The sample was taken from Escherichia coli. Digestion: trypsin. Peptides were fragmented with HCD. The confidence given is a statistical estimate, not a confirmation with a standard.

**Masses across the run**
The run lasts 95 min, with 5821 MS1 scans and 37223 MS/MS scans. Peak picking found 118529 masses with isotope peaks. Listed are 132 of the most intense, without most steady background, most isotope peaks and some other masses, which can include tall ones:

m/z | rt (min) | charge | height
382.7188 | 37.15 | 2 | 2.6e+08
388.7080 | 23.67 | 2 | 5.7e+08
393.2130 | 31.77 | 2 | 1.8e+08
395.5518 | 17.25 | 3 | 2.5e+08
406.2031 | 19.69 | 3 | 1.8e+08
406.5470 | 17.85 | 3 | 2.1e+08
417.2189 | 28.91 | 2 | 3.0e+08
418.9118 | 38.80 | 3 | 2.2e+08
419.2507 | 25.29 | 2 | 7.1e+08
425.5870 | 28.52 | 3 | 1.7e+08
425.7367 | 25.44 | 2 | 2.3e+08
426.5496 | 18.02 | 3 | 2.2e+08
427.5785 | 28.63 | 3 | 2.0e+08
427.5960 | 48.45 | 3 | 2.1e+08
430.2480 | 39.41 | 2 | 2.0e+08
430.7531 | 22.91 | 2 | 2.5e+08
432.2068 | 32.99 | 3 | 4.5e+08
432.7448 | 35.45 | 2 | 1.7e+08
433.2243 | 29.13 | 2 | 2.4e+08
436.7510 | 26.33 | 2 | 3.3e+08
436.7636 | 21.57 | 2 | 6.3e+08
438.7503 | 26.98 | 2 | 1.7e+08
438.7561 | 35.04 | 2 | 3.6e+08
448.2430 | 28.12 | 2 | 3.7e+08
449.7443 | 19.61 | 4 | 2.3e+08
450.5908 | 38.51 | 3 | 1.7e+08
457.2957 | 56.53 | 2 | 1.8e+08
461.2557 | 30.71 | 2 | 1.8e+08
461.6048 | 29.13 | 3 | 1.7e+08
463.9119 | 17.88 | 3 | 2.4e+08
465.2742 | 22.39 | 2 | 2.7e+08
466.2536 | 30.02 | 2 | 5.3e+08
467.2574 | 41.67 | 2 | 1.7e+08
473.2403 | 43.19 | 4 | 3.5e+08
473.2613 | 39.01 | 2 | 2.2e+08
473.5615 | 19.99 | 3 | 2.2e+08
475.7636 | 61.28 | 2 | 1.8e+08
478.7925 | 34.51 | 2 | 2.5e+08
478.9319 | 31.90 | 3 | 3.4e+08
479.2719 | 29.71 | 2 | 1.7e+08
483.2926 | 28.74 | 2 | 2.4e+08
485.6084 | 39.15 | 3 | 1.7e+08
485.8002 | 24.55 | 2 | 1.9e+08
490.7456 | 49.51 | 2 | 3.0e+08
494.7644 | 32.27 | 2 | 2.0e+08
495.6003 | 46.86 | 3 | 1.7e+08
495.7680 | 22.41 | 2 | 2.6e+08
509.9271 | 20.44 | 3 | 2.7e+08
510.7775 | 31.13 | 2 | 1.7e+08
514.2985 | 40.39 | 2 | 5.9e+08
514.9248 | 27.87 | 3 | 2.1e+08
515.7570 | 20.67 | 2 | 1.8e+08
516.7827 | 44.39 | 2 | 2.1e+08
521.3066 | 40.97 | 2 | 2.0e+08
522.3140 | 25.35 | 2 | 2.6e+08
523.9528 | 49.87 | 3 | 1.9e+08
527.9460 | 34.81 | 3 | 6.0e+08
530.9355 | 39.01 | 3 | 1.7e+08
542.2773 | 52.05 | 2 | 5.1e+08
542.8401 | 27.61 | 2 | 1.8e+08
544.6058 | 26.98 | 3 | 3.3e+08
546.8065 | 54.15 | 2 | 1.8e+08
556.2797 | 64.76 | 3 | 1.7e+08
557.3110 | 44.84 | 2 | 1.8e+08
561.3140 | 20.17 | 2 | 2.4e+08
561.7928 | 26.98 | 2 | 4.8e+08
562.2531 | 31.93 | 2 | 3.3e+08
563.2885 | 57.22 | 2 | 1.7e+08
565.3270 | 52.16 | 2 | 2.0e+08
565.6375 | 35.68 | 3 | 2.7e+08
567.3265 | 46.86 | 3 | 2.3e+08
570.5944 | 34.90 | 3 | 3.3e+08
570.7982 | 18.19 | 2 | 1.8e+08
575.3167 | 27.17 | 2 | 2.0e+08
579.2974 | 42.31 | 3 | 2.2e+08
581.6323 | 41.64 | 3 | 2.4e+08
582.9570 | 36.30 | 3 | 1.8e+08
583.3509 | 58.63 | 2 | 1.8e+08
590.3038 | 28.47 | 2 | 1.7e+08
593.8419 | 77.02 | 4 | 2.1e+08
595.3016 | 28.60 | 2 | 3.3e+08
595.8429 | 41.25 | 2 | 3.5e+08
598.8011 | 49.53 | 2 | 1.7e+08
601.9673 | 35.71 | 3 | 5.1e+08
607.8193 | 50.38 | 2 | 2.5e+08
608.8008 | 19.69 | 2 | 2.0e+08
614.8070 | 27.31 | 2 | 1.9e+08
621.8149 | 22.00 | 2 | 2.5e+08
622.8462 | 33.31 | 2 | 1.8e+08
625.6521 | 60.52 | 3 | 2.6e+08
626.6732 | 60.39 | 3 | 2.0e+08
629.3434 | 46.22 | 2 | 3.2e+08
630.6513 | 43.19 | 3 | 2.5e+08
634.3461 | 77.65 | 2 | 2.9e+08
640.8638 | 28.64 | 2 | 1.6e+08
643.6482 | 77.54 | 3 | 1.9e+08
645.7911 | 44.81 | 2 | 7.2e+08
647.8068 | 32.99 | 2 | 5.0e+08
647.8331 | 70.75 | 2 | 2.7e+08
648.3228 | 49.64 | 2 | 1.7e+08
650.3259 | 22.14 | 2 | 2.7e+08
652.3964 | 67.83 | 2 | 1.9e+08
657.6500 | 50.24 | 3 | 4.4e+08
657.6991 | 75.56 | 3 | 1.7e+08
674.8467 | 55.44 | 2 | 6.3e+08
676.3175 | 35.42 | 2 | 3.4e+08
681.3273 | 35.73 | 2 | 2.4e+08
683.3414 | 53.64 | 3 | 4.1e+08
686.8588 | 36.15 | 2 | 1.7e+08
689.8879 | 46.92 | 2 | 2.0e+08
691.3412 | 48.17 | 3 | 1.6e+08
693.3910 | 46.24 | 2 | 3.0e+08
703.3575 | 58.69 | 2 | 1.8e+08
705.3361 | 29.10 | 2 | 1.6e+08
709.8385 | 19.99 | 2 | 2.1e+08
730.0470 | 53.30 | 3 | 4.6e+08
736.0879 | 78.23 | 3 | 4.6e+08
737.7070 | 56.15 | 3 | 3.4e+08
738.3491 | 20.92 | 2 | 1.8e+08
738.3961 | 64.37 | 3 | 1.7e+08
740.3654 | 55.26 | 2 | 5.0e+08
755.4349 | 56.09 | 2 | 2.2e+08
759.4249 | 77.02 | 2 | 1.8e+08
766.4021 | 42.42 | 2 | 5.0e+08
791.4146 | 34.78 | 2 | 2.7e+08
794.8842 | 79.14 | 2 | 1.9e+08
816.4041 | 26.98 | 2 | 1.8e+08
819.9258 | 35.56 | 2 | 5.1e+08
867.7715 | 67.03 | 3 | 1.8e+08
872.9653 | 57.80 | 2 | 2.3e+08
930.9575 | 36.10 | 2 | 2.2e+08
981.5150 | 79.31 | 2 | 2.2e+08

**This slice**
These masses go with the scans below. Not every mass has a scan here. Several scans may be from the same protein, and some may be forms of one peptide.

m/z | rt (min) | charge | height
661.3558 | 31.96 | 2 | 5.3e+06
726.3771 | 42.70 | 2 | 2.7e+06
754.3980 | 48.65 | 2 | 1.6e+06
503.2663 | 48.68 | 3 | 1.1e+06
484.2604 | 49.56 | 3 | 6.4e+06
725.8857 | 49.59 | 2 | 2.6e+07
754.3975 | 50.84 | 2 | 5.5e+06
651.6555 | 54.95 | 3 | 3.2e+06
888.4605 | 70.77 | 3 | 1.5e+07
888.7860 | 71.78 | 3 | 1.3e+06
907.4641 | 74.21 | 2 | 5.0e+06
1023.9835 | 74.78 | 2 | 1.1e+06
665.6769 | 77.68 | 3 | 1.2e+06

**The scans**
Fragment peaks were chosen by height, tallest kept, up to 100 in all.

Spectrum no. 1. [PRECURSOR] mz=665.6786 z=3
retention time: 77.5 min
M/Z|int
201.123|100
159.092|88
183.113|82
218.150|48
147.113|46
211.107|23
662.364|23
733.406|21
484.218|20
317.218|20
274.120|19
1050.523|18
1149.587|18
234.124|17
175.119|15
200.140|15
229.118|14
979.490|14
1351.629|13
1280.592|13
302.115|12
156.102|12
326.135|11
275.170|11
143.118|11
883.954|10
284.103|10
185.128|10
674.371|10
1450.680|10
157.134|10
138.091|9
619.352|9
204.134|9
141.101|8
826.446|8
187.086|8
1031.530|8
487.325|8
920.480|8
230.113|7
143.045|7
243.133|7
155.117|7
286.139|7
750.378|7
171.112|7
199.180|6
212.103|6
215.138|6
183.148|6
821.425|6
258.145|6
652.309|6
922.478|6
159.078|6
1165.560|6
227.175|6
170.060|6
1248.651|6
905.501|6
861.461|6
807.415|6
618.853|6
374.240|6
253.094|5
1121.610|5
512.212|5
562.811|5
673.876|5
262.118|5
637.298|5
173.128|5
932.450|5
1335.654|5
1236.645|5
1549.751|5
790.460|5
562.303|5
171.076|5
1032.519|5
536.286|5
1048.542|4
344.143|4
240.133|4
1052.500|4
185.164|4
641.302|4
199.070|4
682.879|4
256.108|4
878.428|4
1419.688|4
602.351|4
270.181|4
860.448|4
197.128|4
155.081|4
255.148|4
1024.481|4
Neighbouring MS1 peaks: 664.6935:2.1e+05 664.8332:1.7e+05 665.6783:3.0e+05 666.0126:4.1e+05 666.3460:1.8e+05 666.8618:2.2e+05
Peak annotations: 143.118 is internal-AV-CO; 147.113 is y1; 159.092 is immonium W; 171.112 is internal-AV; 200.140 is y2-H2O; 201.123 is a2; 211.107 is b2-H2O; 212.103 is internal-TQ-H2O; 218.150 is y2; 229.118 is b2; 230.113 is internal-TQ; 270.181 is internal-AVV; 274.120 is internal-DW-CO; 286.139 is internal-DAV; 302.115 is internal-DW; 317.218 is y3; 326.135 is b3-H2O; 344.143 is b3; 487.325 is y5; 512.212 is b4-H2O; 562.303 is y10++; 602.351 is y6; 618.853 is y11++; 673.876 is y12-H2O++; 674.371 is y12-NH3++; 682.879 is y12++; 733.406 is y13++; 826.446 is y14++; 883.954 is y15++; 1280.592 is b10
Plausible peptides: {"EVDWTQLDH(cam)VIDAVVAK": "65%", "EVDWTQLD(cam)HVIDAVVAK": "10%"}
The peaks do not settle the modification site.

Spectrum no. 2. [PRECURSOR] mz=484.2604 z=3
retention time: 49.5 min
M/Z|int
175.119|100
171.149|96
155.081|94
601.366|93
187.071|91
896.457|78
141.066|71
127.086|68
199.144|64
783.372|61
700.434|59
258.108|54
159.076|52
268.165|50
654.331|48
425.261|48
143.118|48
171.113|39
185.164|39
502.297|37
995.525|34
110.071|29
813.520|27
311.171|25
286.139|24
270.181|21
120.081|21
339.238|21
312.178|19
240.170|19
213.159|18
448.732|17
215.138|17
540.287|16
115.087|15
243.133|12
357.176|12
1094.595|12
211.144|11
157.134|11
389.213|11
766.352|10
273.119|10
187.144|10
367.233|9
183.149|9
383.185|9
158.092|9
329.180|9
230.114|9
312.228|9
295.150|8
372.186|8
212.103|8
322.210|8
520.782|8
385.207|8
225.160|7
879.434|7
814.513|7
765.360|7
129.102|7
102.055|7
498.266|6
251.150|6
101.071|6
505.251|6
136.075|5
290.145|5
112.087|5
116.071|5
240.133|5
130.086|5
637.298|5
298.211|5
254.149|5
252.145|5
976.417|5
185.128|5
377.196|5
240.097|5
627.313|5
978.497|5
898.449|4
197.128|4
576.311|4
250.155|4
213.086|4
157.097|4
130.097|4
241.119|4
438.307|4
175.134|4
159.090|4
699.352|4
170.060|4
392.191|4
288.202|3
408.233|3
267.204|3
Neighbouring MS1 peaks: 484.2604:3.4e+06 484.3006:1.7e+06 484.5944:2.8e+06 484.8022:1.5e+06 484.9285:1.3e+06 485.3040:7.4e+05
Peak annotations: 102.055 is immonium E; 110.071 is immonium H; 112.087 is immonium R-NH3; 158.092 is y1-NH3; 159.076 is a2; 175.119 is y1; 187.071 is b2; 230.114 is a3; 240.097 is b3-H2O; 258.108 is b3; 270.181 is internal-AVV; 286.139 is internal-DAV; 295.150 is y2-NH3; 298.211 is internal-VVV; 312.178 is y2; 312.228 is internal-VVL; 329.180 is a4; 357.176 is b4; 383.185 is y6-H2O++; 385.207 is internal-DAVV; 392.191 is y6++; 408.233 is y3-NH3; 425.261 is y3; 448.732 is y7++; 498.266 is y8++; 540.287 is y4; 637.298 is y5-NH3; 654.331 is y5; 765.360 is y6-H2O; 766.352 is y6-NH3; 783.372 is y6; 879.434 is y7-NH3; 896.457 is y7; 978.497 is y8-NH3; 995.525 is y8; 1094.595 is y9
Plausible peptides: {"ADAVVVLENDLHR": "99%"}
Looks chimeric with: GPLVVLVDR, 2+, precursor 484.30. Ions: 155.081 is b2; 268.165 is b3; 290.145 is y2; 367.233 is b4; 389.213 is y3; 502.297 is y4; 601.366 is y5; 700.434 is y6; 813.520 is y7

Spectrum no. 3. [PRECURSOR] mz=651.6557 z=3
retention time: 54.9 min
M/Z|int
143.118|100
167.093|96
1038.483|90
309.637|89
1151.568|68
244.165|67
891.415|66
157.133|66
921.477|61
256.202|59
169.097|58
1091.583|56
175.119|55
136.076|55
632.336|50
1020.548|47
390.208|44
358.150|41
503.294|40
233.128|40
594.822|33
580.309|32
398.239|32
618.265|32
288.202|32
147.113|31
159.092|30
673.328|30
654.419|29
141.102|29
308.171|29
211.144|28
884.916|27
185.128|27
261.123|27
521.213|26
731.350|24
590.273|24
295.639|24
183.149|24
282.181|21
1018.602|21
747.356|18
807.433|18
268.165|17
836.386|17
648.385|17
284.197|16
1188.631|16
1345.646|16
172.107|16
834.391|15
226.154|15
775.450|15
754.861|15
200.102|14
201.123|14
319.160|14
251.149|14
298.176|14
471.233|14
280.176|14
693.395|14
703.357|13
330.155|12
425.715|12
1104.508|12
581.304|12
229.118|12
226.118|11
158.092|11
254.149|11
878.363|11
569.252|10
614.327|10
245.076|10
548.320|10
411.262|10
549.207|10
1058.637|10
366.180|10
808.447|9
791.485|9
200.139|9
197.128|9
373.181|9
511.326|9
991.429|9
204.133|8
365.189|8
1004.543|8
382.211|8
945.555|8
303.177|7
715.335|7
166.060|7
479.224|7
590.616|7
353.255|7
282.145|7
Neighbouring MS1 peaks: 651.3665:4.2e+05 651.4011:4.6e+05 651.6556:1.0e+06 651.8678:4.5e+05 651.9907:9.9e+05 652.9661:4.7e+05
Peak annotations: 136.076 is immonium Y; 157.133 is a2; 158.092 is y1-NH3; 175.119 is y1; 185.128 is b2; 282.181 is b3; 303.177 is y2; 373.181 is y3-NH3; 390.208 is y3; 471.233 is internal-YH(cam)L; 503.294 is y4; 521.213 is internal-YYH(cam); 614.327 is y5-H2O; 618.265 is internal-PYYH(cam); 632.336 is y5; 673.328 is y11++; 731.350 is internal-PYYH(cam)L; 747.356 is y6; 754.861 is y12++; 834.391 is y7; 836.386 is y13++; 884.916 is y14++; 891.415 is y8; 1038.483 is y9; 1151.568 is y10; 1345.646 is y11
Plausible peptides: {"IAPYYH(cam)LFGSDELSQR": "90%"}

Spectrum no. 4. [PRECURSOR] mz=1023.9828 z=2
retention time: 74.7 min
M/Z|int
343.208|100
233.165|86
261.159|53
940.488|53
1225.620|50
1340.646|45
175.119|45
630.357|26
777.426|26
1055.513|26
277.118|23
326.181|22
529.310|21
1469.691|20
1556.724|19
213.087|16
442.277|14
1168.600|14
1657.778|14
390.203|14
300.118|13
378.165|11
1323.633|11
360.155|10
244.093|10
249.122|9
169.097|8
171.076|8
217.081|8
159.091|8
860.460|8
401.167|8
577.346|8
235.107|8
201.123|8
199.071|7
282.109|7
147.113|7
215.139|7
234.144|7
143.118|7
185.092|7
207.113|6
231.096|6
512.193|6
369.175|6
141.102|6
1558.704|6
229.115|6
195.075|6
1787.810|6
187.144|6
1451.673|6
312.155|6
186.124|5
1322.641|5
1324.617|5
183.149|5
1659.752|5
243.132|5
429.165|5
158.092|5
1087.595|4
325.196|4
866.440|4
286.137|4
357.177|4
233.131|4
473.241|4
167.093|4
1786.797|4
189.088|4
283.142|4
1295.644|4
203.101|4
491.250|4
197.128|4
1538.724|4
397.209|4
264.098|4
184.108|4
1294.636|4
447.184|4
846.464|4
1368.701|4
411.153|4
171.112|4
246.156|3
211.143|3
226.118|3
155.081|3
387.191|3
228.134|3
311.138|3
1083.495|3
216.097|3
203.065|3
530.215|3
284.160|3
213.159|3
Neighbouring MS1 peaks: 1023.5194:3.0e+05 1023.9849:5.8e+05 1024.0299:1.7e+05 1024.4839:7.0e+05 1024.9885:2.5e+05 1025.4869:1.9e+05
Peak annotations: 141.102 is internal-PA-CO; 143.118 is internal-GL-CO; 158.092 is y1-NH3; 169.097 is internal-PA; 171.076 is internal-TS-H2O; 171.112 is internal-GL; 175.119 is y1; 189.088 is internal-TS; 197.128 is internal-VP; 199.071 is internal-SE-H2O; 203.101 is internal-ET-CO; 213.087 is internal-ET-H2O; 217.081 is internal-SE; 231.096 is internal-ET; 233.165 is a2; 246.156 is y2; 249.122 is internal-FT; 261.159 is b2; 277.118 is internal-FE; 283.142 is internal-YF-CO; 284.160 is internal-SVP; 286.137 is internal-N(deam)GL; 311.138 is internal-YF; 325.196 is y3-H2O; 326.181 is y3-NH3; 343.208 is y3; 360.155 is internal-FET-H2O; 378.165 is internal-FET; 390.203 is b3; 401.167 is internal-N(deam)GLD; 442.277 is y4; 473.241 is b4-H2O; 491.250 is b4; 529.310 is y5; 630.357 is y6; 777.426 is y7; 940.488 is y8; 1055.513 is y9; 1168.600 is y10; 1225.620 is y11; 1322.641 is y12-H2O; 1340.646 is y12; 1451.673 is y13-H2O; 1469.691 is y13; 1538.724 is y14-H2O; 1556.724 is y14; 1657.778 is y15; 1786.797 is y16; 1787.810 is y16 isotope
Plausible peptides: {"LFETSEN(deam)GLDYFTSVPAR": "99%"}

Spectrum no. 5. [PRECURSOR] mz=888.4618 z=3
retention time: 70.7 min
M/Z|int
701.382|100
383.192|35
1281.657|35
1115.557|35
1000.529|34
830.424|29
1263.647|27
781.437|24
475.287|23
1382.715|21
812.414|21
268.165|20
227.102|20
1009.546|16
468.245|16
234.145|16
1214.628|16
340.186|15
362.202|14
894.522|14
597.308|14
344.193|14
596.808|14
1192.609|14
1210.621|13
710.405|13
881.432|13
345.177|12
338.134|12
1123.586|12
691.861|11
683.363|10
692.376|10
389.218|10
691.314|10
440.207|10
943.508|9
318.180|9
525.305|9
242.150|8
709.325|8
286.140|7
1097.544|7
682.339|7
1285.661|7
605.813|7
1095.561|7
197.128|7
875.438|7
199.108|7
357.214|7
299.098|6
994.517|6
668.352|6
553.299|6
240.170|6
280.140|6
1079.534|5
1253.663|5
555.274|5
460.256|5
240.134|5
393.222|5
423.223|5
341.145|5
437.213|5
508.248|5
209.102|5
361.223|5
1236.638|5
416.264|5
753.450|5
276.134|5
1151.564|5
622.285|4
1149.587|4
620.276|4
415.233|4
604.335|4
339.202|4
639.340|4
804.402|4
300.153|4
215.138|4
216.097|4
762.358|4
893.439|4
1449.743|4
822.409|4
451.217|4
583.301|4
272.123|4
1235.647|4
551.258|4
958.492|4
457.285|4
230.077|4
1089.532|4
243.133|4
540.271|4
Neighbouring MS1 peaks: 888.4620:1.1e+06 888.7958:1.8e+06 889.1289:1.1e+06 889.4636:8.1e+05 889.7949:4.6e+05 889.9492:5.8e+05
Peak annotations: 199.108 is internal-EP-CO; 209.102 is internal-AH; 215.138 is internal-IE-CO; 216.097 is internal-QS; 227.102 is internal-EP; 230.077 is internal-DN; 234.145 is y2; 240.134 is internal-APA; 242.150 is internal-LQ; 243.133 is internal-IE; 268.165 is internal-PAV; 272.123 is internal-VDG; 276.134 is internal-GFA; 280.140 is internal-AHA; 286.140 is internal-AVD; 300.153 is internal-ALD; 318.180 is b3; 339.202 is internal-APAV; 340.186 is internal-IEP; 344.193 is y3-H2O; 345.177 is y3-NH3; 361.223 is a4; 362.202 is y3; 383.192 is internal-PAVD; 389.218 is b4; 393.222 is internal-AIAH; 437.213 is internal-HALD; 468.245 is internal-PELQ; 475.287 is y4; 553.299 is internal-PAVDGI; 555.274 is internal-PELQS; 596.808 is b12-H2O++; 597.308 is b12-H2O++ isotope; 604.335 is y5; 605.813 is b12++; 691.861 is y13++; 701.382 is y6; 781.437 is b8; 812.414 is y7-H2O; 830.424 is y7; 894.522 is b9; 943.508 is y8; 1000.529 is y9; 1009.546 is b10; 1097.544 is y10-H2O; 1115.557 is y10; 1123.586 is b11; 1192.609 is b12-H2O; 1210.621 is b12; 1214.628 is y11; 1253.663 is a13; 1263.647 is b13-H2O; 1281.657 is b13; 1285.661 is y12; 1382.715 is y13; 1449.743 is b15
Plausible peptides: {"LGFAIAHALDNSAPAVDGIEPELQSK": "99%"}

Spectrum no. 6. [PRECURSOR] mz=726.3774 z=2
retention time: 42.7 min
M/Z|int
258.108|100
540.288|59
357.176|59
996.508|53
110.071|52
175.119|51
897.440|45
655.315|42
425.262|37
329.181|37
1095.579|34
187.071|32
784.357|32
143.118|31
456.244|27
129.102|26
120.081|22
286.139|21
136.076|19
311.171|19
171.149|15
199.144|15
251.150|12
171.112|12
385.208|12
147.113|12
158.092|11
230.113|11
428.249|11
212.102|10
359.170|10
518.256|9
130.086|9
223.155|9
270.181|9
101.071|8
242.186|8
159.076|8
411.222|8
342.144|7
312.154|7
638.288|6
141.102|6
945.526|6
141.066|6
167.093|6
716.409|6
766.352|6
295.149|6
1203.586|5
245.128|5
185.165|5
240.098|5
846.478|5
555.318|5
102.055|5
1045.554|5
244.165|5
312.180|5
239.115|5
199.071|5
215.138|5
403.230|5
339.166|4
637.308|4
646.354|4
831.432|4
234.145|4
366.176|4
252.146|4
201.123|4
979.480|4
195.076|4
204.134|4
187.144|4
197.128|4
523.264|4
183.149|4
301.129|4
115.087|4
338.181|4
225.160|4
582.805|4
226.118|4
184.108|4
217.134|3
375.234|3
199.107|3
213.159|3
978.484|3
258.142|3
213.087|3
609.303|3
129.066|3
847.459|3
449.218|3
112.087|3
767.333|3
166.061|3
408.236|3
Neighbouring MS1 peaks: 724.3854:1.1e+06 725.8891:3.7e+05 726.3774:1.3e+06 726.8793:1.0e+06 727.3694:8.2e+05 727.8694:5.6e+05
Compared with scan 2, the neutral mass is about 0.98 Da heavier. Recurring here: that scan's b2, b3, b4, y1, y2, y3 and y4. Shifted by that mass: that scan's y5 to 655.315, y6 to 784.357, y7 to 897.440, y8 to 996.508, y9 to 1095.579.
Peak annotations: 102.055 is immonium E; 110.071 is immonium H; 112.087 is immonium R-NH3; 143.118 is internal-AV-CO; 158.092 is y1-NH3; 159.076 is a2; 171.112 is internal-AV; 171.149 is internal-VV-CO; 175.119 is y1; 185.165 is internal-VL-CO; 187.071 is b2; 199.144 is internal-VV; 213.159 is internal-VL; 223.155 is internal-LH-CO; 230.113 is a3; 240.098 is b3-H2O; 251.150 is internal-LH; 258.108 is b3; 270.181 is internal-AVV; 286.139 is internal-DAV; 295.149 is y2-NH3; 312.180 is y2; 329.181 is a4; 339.166 is b4-H2O; 357.176 is b4; 366.176 is internal-DLH; 385.208 is internal-DAVV; 408.236 is y3-NH3; 425.262 is y3; 428.249 is a5; 456.244 is b5; 523.264 is y4-NH3; 540.288 is y4; 555.318 is b6; 637.308 is y5-H2O; 638.288 is y5-NH3; 655.315 is y5; 766.352 is y6-H2O; 767.333 is y6-NH3; 784.357 is y6; 897.440 is y7; 979.480 is y8-NH3; 996.508 is y8; 1095.579 is y9
Plausible peptides: {"ADAVVVLEN(deam)DLHR": "99%"}

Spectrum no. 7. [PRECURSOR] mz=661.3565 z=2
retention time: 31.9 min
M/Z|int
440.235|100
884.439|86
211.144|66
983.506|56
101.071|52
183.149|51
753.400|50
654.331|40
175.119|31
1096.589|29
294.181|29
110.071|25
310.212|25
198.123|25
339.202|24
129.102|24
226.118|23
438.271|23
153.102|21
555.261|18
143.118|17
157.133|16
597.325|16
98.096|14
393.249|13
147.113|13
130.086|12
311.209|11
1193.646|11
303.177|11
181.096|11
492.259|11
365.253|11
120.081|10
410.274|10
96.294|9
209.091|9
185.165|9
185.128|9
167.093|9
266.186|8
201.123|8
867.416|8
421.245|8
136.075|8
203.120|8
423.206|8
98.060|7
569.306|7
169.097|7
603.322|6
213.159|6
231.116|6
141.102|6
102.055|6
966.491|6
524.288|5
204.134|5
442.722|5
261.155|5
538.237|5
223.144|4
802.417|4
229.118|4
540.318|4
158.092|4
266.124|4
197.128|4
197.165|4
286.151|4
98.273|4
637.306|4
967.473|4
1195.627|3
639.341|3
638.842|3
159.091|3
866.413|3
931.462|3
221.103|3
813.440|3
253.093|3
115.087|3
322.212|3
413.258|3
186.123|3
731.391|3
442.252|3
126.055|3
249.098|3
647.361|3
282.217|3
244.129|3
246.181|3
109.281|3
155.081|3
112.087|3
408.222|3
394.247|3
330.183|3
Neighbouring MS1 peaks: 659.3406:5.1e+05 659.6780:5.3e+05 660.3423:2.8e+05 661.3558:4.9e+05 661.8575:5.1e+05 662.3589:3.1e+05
Peak annotations: 101.071 is a1; 110.071 is immonium H; 112.087 is immonium R-NH3; 158.092 is y1-NH3; 175.119 is y1; 183.149 is internal-PL-CO; 185.165 is internal-LV-CO; 198.123 is a2; 203.120 is internal-VM-CO; 211.144 is internal-PL; 213.159 is internal-LV; 226.118 is b2; 231.116 is internal-VM; 253.093 is internal-DH; 266.124 is internal-HQ; 286.151 is y2-NH3; 303.177 is y2; 310.212 is internal-PLV; 311.209 is a3; 330.183 is internal-VMV; 339.202 is b3; 410.274 is a4; 423.206 is y3-NH3; 438.271 is b4; 440.235 is y3; 442.722 is y7++; 492.259 is y8++; 538.237 is y4-NH3; 540.318 is internal-PLVMV; 555.261 is y4; 569.306 is b5; 597.325 is y10++; 637.306 is y5-NH3; 654.331 is y5; 753.400 is y6; 867.416 is y7-NH3; 884.439 is y7; 983.506 is y8; 1096.589 is y9; 1193.646 is y10
Plausible peptides: {"(cam)-APLVMVVDHQR": "85%"}

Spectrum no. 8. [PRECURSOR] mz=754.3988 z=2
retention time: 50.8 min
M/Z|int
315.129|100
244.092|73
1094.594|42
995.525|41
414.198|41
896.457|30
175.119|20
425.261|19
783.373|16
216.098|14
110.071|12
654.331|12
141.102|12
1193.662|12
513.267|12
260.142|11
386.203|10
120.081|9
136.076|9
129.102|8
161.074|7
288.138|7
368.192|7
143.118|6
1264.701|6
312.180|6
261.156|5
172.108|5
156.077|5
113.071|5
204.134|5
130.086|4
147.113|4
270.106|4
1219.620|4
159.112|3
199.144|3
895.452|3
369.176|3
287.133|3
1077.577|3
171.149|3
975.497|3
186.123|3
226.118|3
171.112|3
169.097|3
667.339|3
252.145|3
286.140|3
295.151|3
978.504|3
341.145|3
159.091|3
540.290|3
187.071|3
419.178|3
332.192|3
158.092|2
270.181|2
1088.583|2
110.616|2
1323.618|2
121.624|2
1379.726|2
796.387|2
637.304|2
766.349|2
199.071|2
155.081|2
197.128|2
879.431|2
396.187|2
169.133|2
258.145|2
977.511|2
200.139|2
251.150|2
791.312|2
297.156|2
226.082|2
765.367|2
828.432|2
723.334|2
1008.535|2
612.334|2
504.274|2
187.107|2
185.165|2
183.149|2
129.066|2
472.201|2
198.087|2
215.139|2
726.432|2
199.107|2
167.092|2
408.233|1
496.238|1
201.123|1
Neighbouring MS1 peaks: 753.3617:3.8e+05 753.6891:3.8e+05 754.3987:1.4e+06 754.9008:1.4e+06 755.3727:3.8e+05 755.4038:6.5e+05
Against scan 2, this peptide measures about 57.02 Da heavier. The peaks in common include that scan's y2, y3, y4, y5, y6, y7, y8 and y9. Moved by the same mass: scan 2's b2 to 244.092, b3 to 315.129, b4 to 414.198.
Peak annotations: 110.071 is immonium H; 129.066 is b1; 143.118 is internal-AV-CO; 158.092 is y1-NH3; 171.112 is internal-AV; 171.149 is internal-VV-CO; 175.119 is y1; 187.071 is internal-DA; 199.144 is internal-VV; 216.098 is a2; 226.082 is b2-H2O; 244.092 is b2; 251.150 is internal-LH; 270.181 is internal-AVV; 286.140 is internal-DAV; 287.133 is a3; 295.151 is y2-NH3; 312.180 is y2; 315.129 is b3; 386.203 is a4; 396.187 is b4-H2O; 408.233 is y3-NH3; 414.198 is b4; 425.261 is y3; 472.201 is internal-LEND; 513.267 is b5; 540.290 is y4; 612.334 is b6; 637.304 is y5-NH3; 654.331 is y5; 667.339 is b12++; 765.367 is y6-H2O; 766.349 is y6-NH3; 783.373 is y6; 879.431 is y7-NH3; 896.457 is y7; 977.511 is y8-H2O; 978.504 is y8-NH3; 995.525 is y8; 1077.577 is y9-NH3; 1094.594 is y9; 1193.662 is y10; 1264.701 is y11; 1379.726 is y12
Plausible peptides: {"(cam)-ADAVVVLENDLHR": "90%"}

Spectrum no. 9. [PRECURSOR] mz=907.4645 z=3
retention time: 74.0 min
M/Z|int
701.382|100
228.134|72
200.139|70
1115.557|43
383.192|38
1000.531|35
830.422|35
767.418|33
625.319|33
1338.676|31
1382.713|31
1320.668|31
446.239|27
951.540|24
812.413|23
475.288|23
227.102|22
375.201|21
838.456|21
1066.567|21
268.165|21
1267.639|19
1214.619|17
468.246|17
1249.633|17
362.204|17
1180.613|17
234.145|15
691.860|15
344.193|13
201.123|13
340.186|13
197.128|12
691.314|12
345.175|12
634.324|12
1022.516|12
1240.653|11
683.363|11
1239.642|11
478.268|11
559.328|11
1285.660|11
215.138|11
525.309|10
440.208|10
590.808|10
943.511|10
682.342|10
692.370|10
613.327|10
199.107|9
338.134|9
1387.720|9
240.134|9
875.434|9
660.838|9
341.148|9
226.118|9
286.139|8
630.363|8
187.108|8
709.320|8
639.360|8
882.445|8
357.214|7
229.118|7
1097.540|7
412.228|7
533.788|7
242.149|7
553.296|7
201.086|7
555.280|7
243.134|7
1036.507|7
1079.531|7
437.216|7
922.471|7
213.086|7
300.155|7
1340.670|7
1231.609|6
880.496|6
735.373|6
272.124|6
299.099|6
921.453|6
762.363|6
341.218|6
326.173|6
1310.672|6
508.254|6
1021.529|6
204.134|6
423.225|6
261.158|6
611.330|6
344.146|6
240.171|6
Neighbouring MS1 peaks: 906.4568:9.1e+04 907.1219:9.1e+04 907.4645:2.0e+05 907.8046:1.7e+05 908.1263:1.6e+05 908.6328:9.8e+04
Against scan 5, the neutral mass is about 57.01 Da heavier. The peaks in common include scan 5's y7, y8, y9, y10, y11, y12, y13 and y13++. Shifted by that mass: scan 5's b8 to 838.456, b9 to 951.540, b10 to 1066.567, b11 to 1180.613, b12 to 1267.639.
Peak annotations: 199.107 is internal-EP-CO; 200.139 is a2; 201.123 is internal-LD-CO; 215.138 is internal-IE-CO; 227.102 is internal-EP; 228.134 is b2; 229.118 is internal-LD; 234.145 is y2; 240.134 is internal-APA; 242.149 is internal-LQ; 243.134 is internal-IE; 268.165 is internal-PAV; 272.124 is internal-VDG; 286.139 is internal-AVD; 300.155 is internal-ALD; 340.186 is internal-IEP; 344.193 is y3-H2O; 345.175 is y3-NH3; 362.204 is y3; 375.201 is b3; 383.192 is internal-PAVD; 437.216 is internal-HALD; 446.239 is b4; 468.246 is internal-PELQ; 475.288 is y4; 533.788 is b10++; 553.296 is internal-PAVDGI; 555.280 is internal-PELQS; 559.328 is b5; 590.808 is b11++; 625.319 is b12-H2O++; 630.363 is b6; 634.324 is b12++; 660.838 is b13-H2O++; 691.860 is y13++; 701.382 is y6; 767.418 is b7; 812.413 is y7-H2O; 830.422 is y7; 838.456 is b8; 943.511 is y8; 951.540 is b9; 1000.531 is y9; 1066.567 is b10; 1097.540 is y10-H2O; 1115.557 is y10; 1180.613 is b11; 1214.619 is y11; 1239.642 is a12; 1240.653 is a12 isotope; 1249.633 is b12-H2O; 1267.639 is b12; 1285.660 is y12; 1320.668 is b13-H2O; 1338.676 is b13; 1382.713 is y13
Plausible peptides: {"(cam)-LGFAIAHALDNSAPAVDGIEPELQSK": "65%"}

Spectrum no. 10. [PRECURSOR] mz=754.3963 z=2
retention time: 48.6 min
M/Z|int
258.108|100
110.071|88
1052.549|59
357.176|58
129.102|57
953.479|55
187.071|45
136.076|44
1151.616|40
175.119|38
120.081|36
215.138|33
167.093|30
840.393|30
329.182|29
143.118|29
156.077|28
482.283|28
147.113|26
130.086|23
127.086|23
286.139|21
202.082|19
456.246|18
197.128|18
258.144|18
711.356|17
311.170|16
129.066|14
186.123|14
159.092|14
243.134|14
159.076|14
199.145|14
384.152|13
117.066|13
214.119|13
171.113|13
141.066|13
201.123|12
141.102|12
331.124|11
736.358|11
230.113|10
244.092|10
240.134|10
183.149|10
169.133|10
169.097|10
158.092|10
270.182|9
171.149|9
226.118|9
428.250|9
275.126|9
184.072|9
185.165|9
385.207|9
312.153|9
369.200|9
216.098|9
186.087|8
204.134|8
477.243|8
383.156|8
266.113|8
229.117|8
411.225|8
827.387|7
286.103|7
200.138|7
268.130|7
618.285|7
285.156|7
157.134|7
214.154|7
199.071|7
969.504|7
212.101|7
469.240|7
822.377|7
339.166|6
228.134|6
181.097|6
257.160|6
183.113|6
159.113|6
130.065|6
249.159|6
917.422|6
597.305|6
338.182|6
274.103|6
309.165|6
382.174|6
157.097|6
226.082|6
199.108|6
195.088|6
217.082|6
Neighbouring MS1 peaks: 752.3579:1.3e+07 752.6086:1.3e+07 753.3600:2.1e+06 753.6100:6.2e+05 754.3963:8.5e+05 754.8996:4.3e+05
Against scan 2, the neutral mass is about 57.02 Da heavier. Recurring here: that scan's b2, b3, b4 and y1. Shifted by that mass: scan 2's y2 to 369.200, y3 to 482.283, y4 to 597.305, y5 to 711.356, y6 to 840.393.
Peak annotations: 110.071 is immonium H; 158.092 is y1-NH3; 159.076 is a2; 175.119 is y1; 187.071 is b2; 230.113 is a3; 258.108 is b3; 270.182 is internal-AVV; 286.139 is internal-DAV; 329.182 is a4; 339.166 is b4-H2O; 357.176 is b4; 369.200 is y2; 385.207 is internal-DAVV; 428.250 is a5; 456.246 is b5; 477.243 is y7++; 482.283 is y3; 597.305 is y4; 711.356 is y5; 822.377 is y6-H2O; 840.393 is y6; 953.479 is y7; 1052.549 is y8; 1151.616 is y9
Plausible peptides: {"ADAVVVLENDLH(cam)R": "90%"}

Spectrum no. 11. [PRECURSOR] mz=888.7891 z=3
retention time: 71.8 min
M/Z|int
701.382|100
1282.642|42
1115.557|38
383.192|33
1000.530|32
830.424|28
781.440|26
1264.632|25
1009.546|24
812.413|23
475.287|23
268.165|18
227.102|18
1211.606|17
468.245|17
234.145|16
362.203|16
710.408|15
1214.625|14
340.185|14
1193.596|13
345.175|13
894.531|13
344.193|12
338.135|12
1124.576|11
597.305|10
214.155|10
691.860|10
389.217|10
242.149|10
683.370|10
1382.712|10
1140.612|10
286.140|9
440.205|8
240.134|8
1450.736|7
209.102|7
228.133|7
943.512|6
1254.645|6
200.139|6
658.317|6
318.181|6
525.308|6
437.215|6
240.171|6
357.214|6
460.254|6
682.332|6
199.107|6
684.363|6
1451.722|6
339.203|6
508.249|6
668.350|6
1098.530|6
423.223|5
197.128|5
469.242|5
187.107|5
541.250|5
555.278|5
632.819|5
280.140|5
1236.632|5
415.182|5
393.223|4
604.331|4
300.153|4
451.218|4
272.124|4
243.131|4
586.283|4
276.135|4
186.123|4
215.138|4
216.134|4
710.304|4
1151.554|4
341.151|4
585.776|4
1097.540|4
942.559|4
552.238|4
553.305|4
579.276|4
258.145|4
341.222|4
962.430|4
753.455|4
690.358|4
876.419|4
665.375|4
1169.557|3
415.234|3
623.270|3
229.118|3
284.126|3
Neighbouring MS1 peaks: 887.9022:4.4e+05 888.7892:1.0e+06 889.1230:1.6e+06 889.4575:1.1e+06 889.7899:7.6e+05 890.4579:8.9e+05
Compared with scan 5, the neutral mass is about 0.98 Da heavier. Recurring here: that scan's y6, y7, y8, y9, y10, y11, y13 and y13++. Moved by the same mass: that scan's b11 to 1124.576, b12 to 1211.606, b13 to 1282.642, b15 to 1450.736.
Peak annotations: 199.107 is internal-EP-CO; 209.102 is internal-AH; 214.155 is internal-LQ-CO; 215.138 is internal-IE-CO; 216.134 is y2-H2O; 227.102 is internal-EP; 229.118 is internal-LD; 234.145 is y2; 240.134 is internal-APA; 242.149 is internal-LQ; 243.131 is internal-IE; 268.165 is internal-PAV; 272.124 is internal-VDG; 276.135 is internal-GFA; 280.140 is internal-AHA; 286.140 is internal-AVD; 300.153 is internal-ALD; 318.181 is b3; 339.203 is internal-APAV; 340.185 is internal-IEP; 344.193 is y3-H2O; 345.175 is y3-NH3; 362.203 is y3; 383.192 is internal-PAVD; 389.217 is b4; 393.223 is internal-AIAH; 415.182 is internal-ALDN(deam); 437.215 is internal-HALD; 468.245 is internal-PELQ; 475.287 is y4; 555.278 is internal-PELQS; 597.305 is b12-H2O++; 604.331 is y5; 632.819 is b13-H2O++; 683.370 is y6-H2O; 691.860 is y13++; 701.382 is y6; 781.440 is b8; 812.413 is y7-H2O; 830.424 is y7; 943.512 is y8; 1000.530 is y9; 1009.546 is b10; 1097.540 is y10-H2O; 1098.530 is y10-NH3; 1115.557 is y10; 1124.576 is b11; 1193.596 is b12-H2O; 1211.606 is b12; 1214.625 is y11; 1254.645 is a13; 1264.632 is b13-H2O; 1282.642 is b13; 1382.712 is y13; 1450.736 is b15
Plausible peptides: {"LGFAIAHALDN(deam)SAPAVDGIEPELQSK": "98%"}

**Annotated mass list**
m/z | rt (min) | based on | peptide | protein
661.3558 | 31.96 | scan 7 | (cam)-APLVMVVDHQR | nuoG
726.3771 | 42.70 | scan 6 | ADAVVVLEN(deam)DLHR | nuoG
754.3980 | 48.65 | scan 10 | ADAVVVLENDLH(cam)R | nuoG
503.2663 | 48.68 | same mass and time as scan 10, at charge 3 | ADAVVVLENDLH(cam)R | nuoG
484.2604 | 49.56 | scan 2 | ADAVVVLENDLHR | nuoG
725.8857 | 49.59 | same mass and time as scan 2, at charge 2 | ADAVVVLENDLHR | nuoG
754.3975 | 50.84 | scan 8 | (cam)-ADAVVVLENDLHR | nuoG
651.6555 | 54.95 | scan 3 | IAPYYH(cam)LFGSDELSQR | nuoG
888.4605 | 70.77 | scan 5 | LGFAIAHALDNSAPAVDGIEPELQSK | nuoG
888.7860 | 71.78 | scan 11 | LGFAIAHALDN(deam)SAPAVDGIEPELQSK | nuoG
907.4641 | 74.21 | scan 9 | (cam)-LGFAIAHALDNSAPAVDGIEPELQSK (uncertain) | nuoG, if the peptide is right
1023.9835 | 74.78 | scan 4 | LFETSEN(deam)GLDYFTSVPAR | nuoG
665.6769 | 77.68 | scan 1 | EVDWTQLDH(cam)VIDAVVAK (uncertain) | nuoG, if the peptide is right

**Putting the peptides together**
- Scans 2, 3, 4, 5, 6, 7, 8, 10 and 11: 5 peptides of NADH-quinone oxidoreductase subunit G (nuoG, Q8XCX2). These scans cover residues 457-482, 561-573, 587-597, 785-802 and 812-827 of its 908 residues. Scans 1 and 9 may belong here too.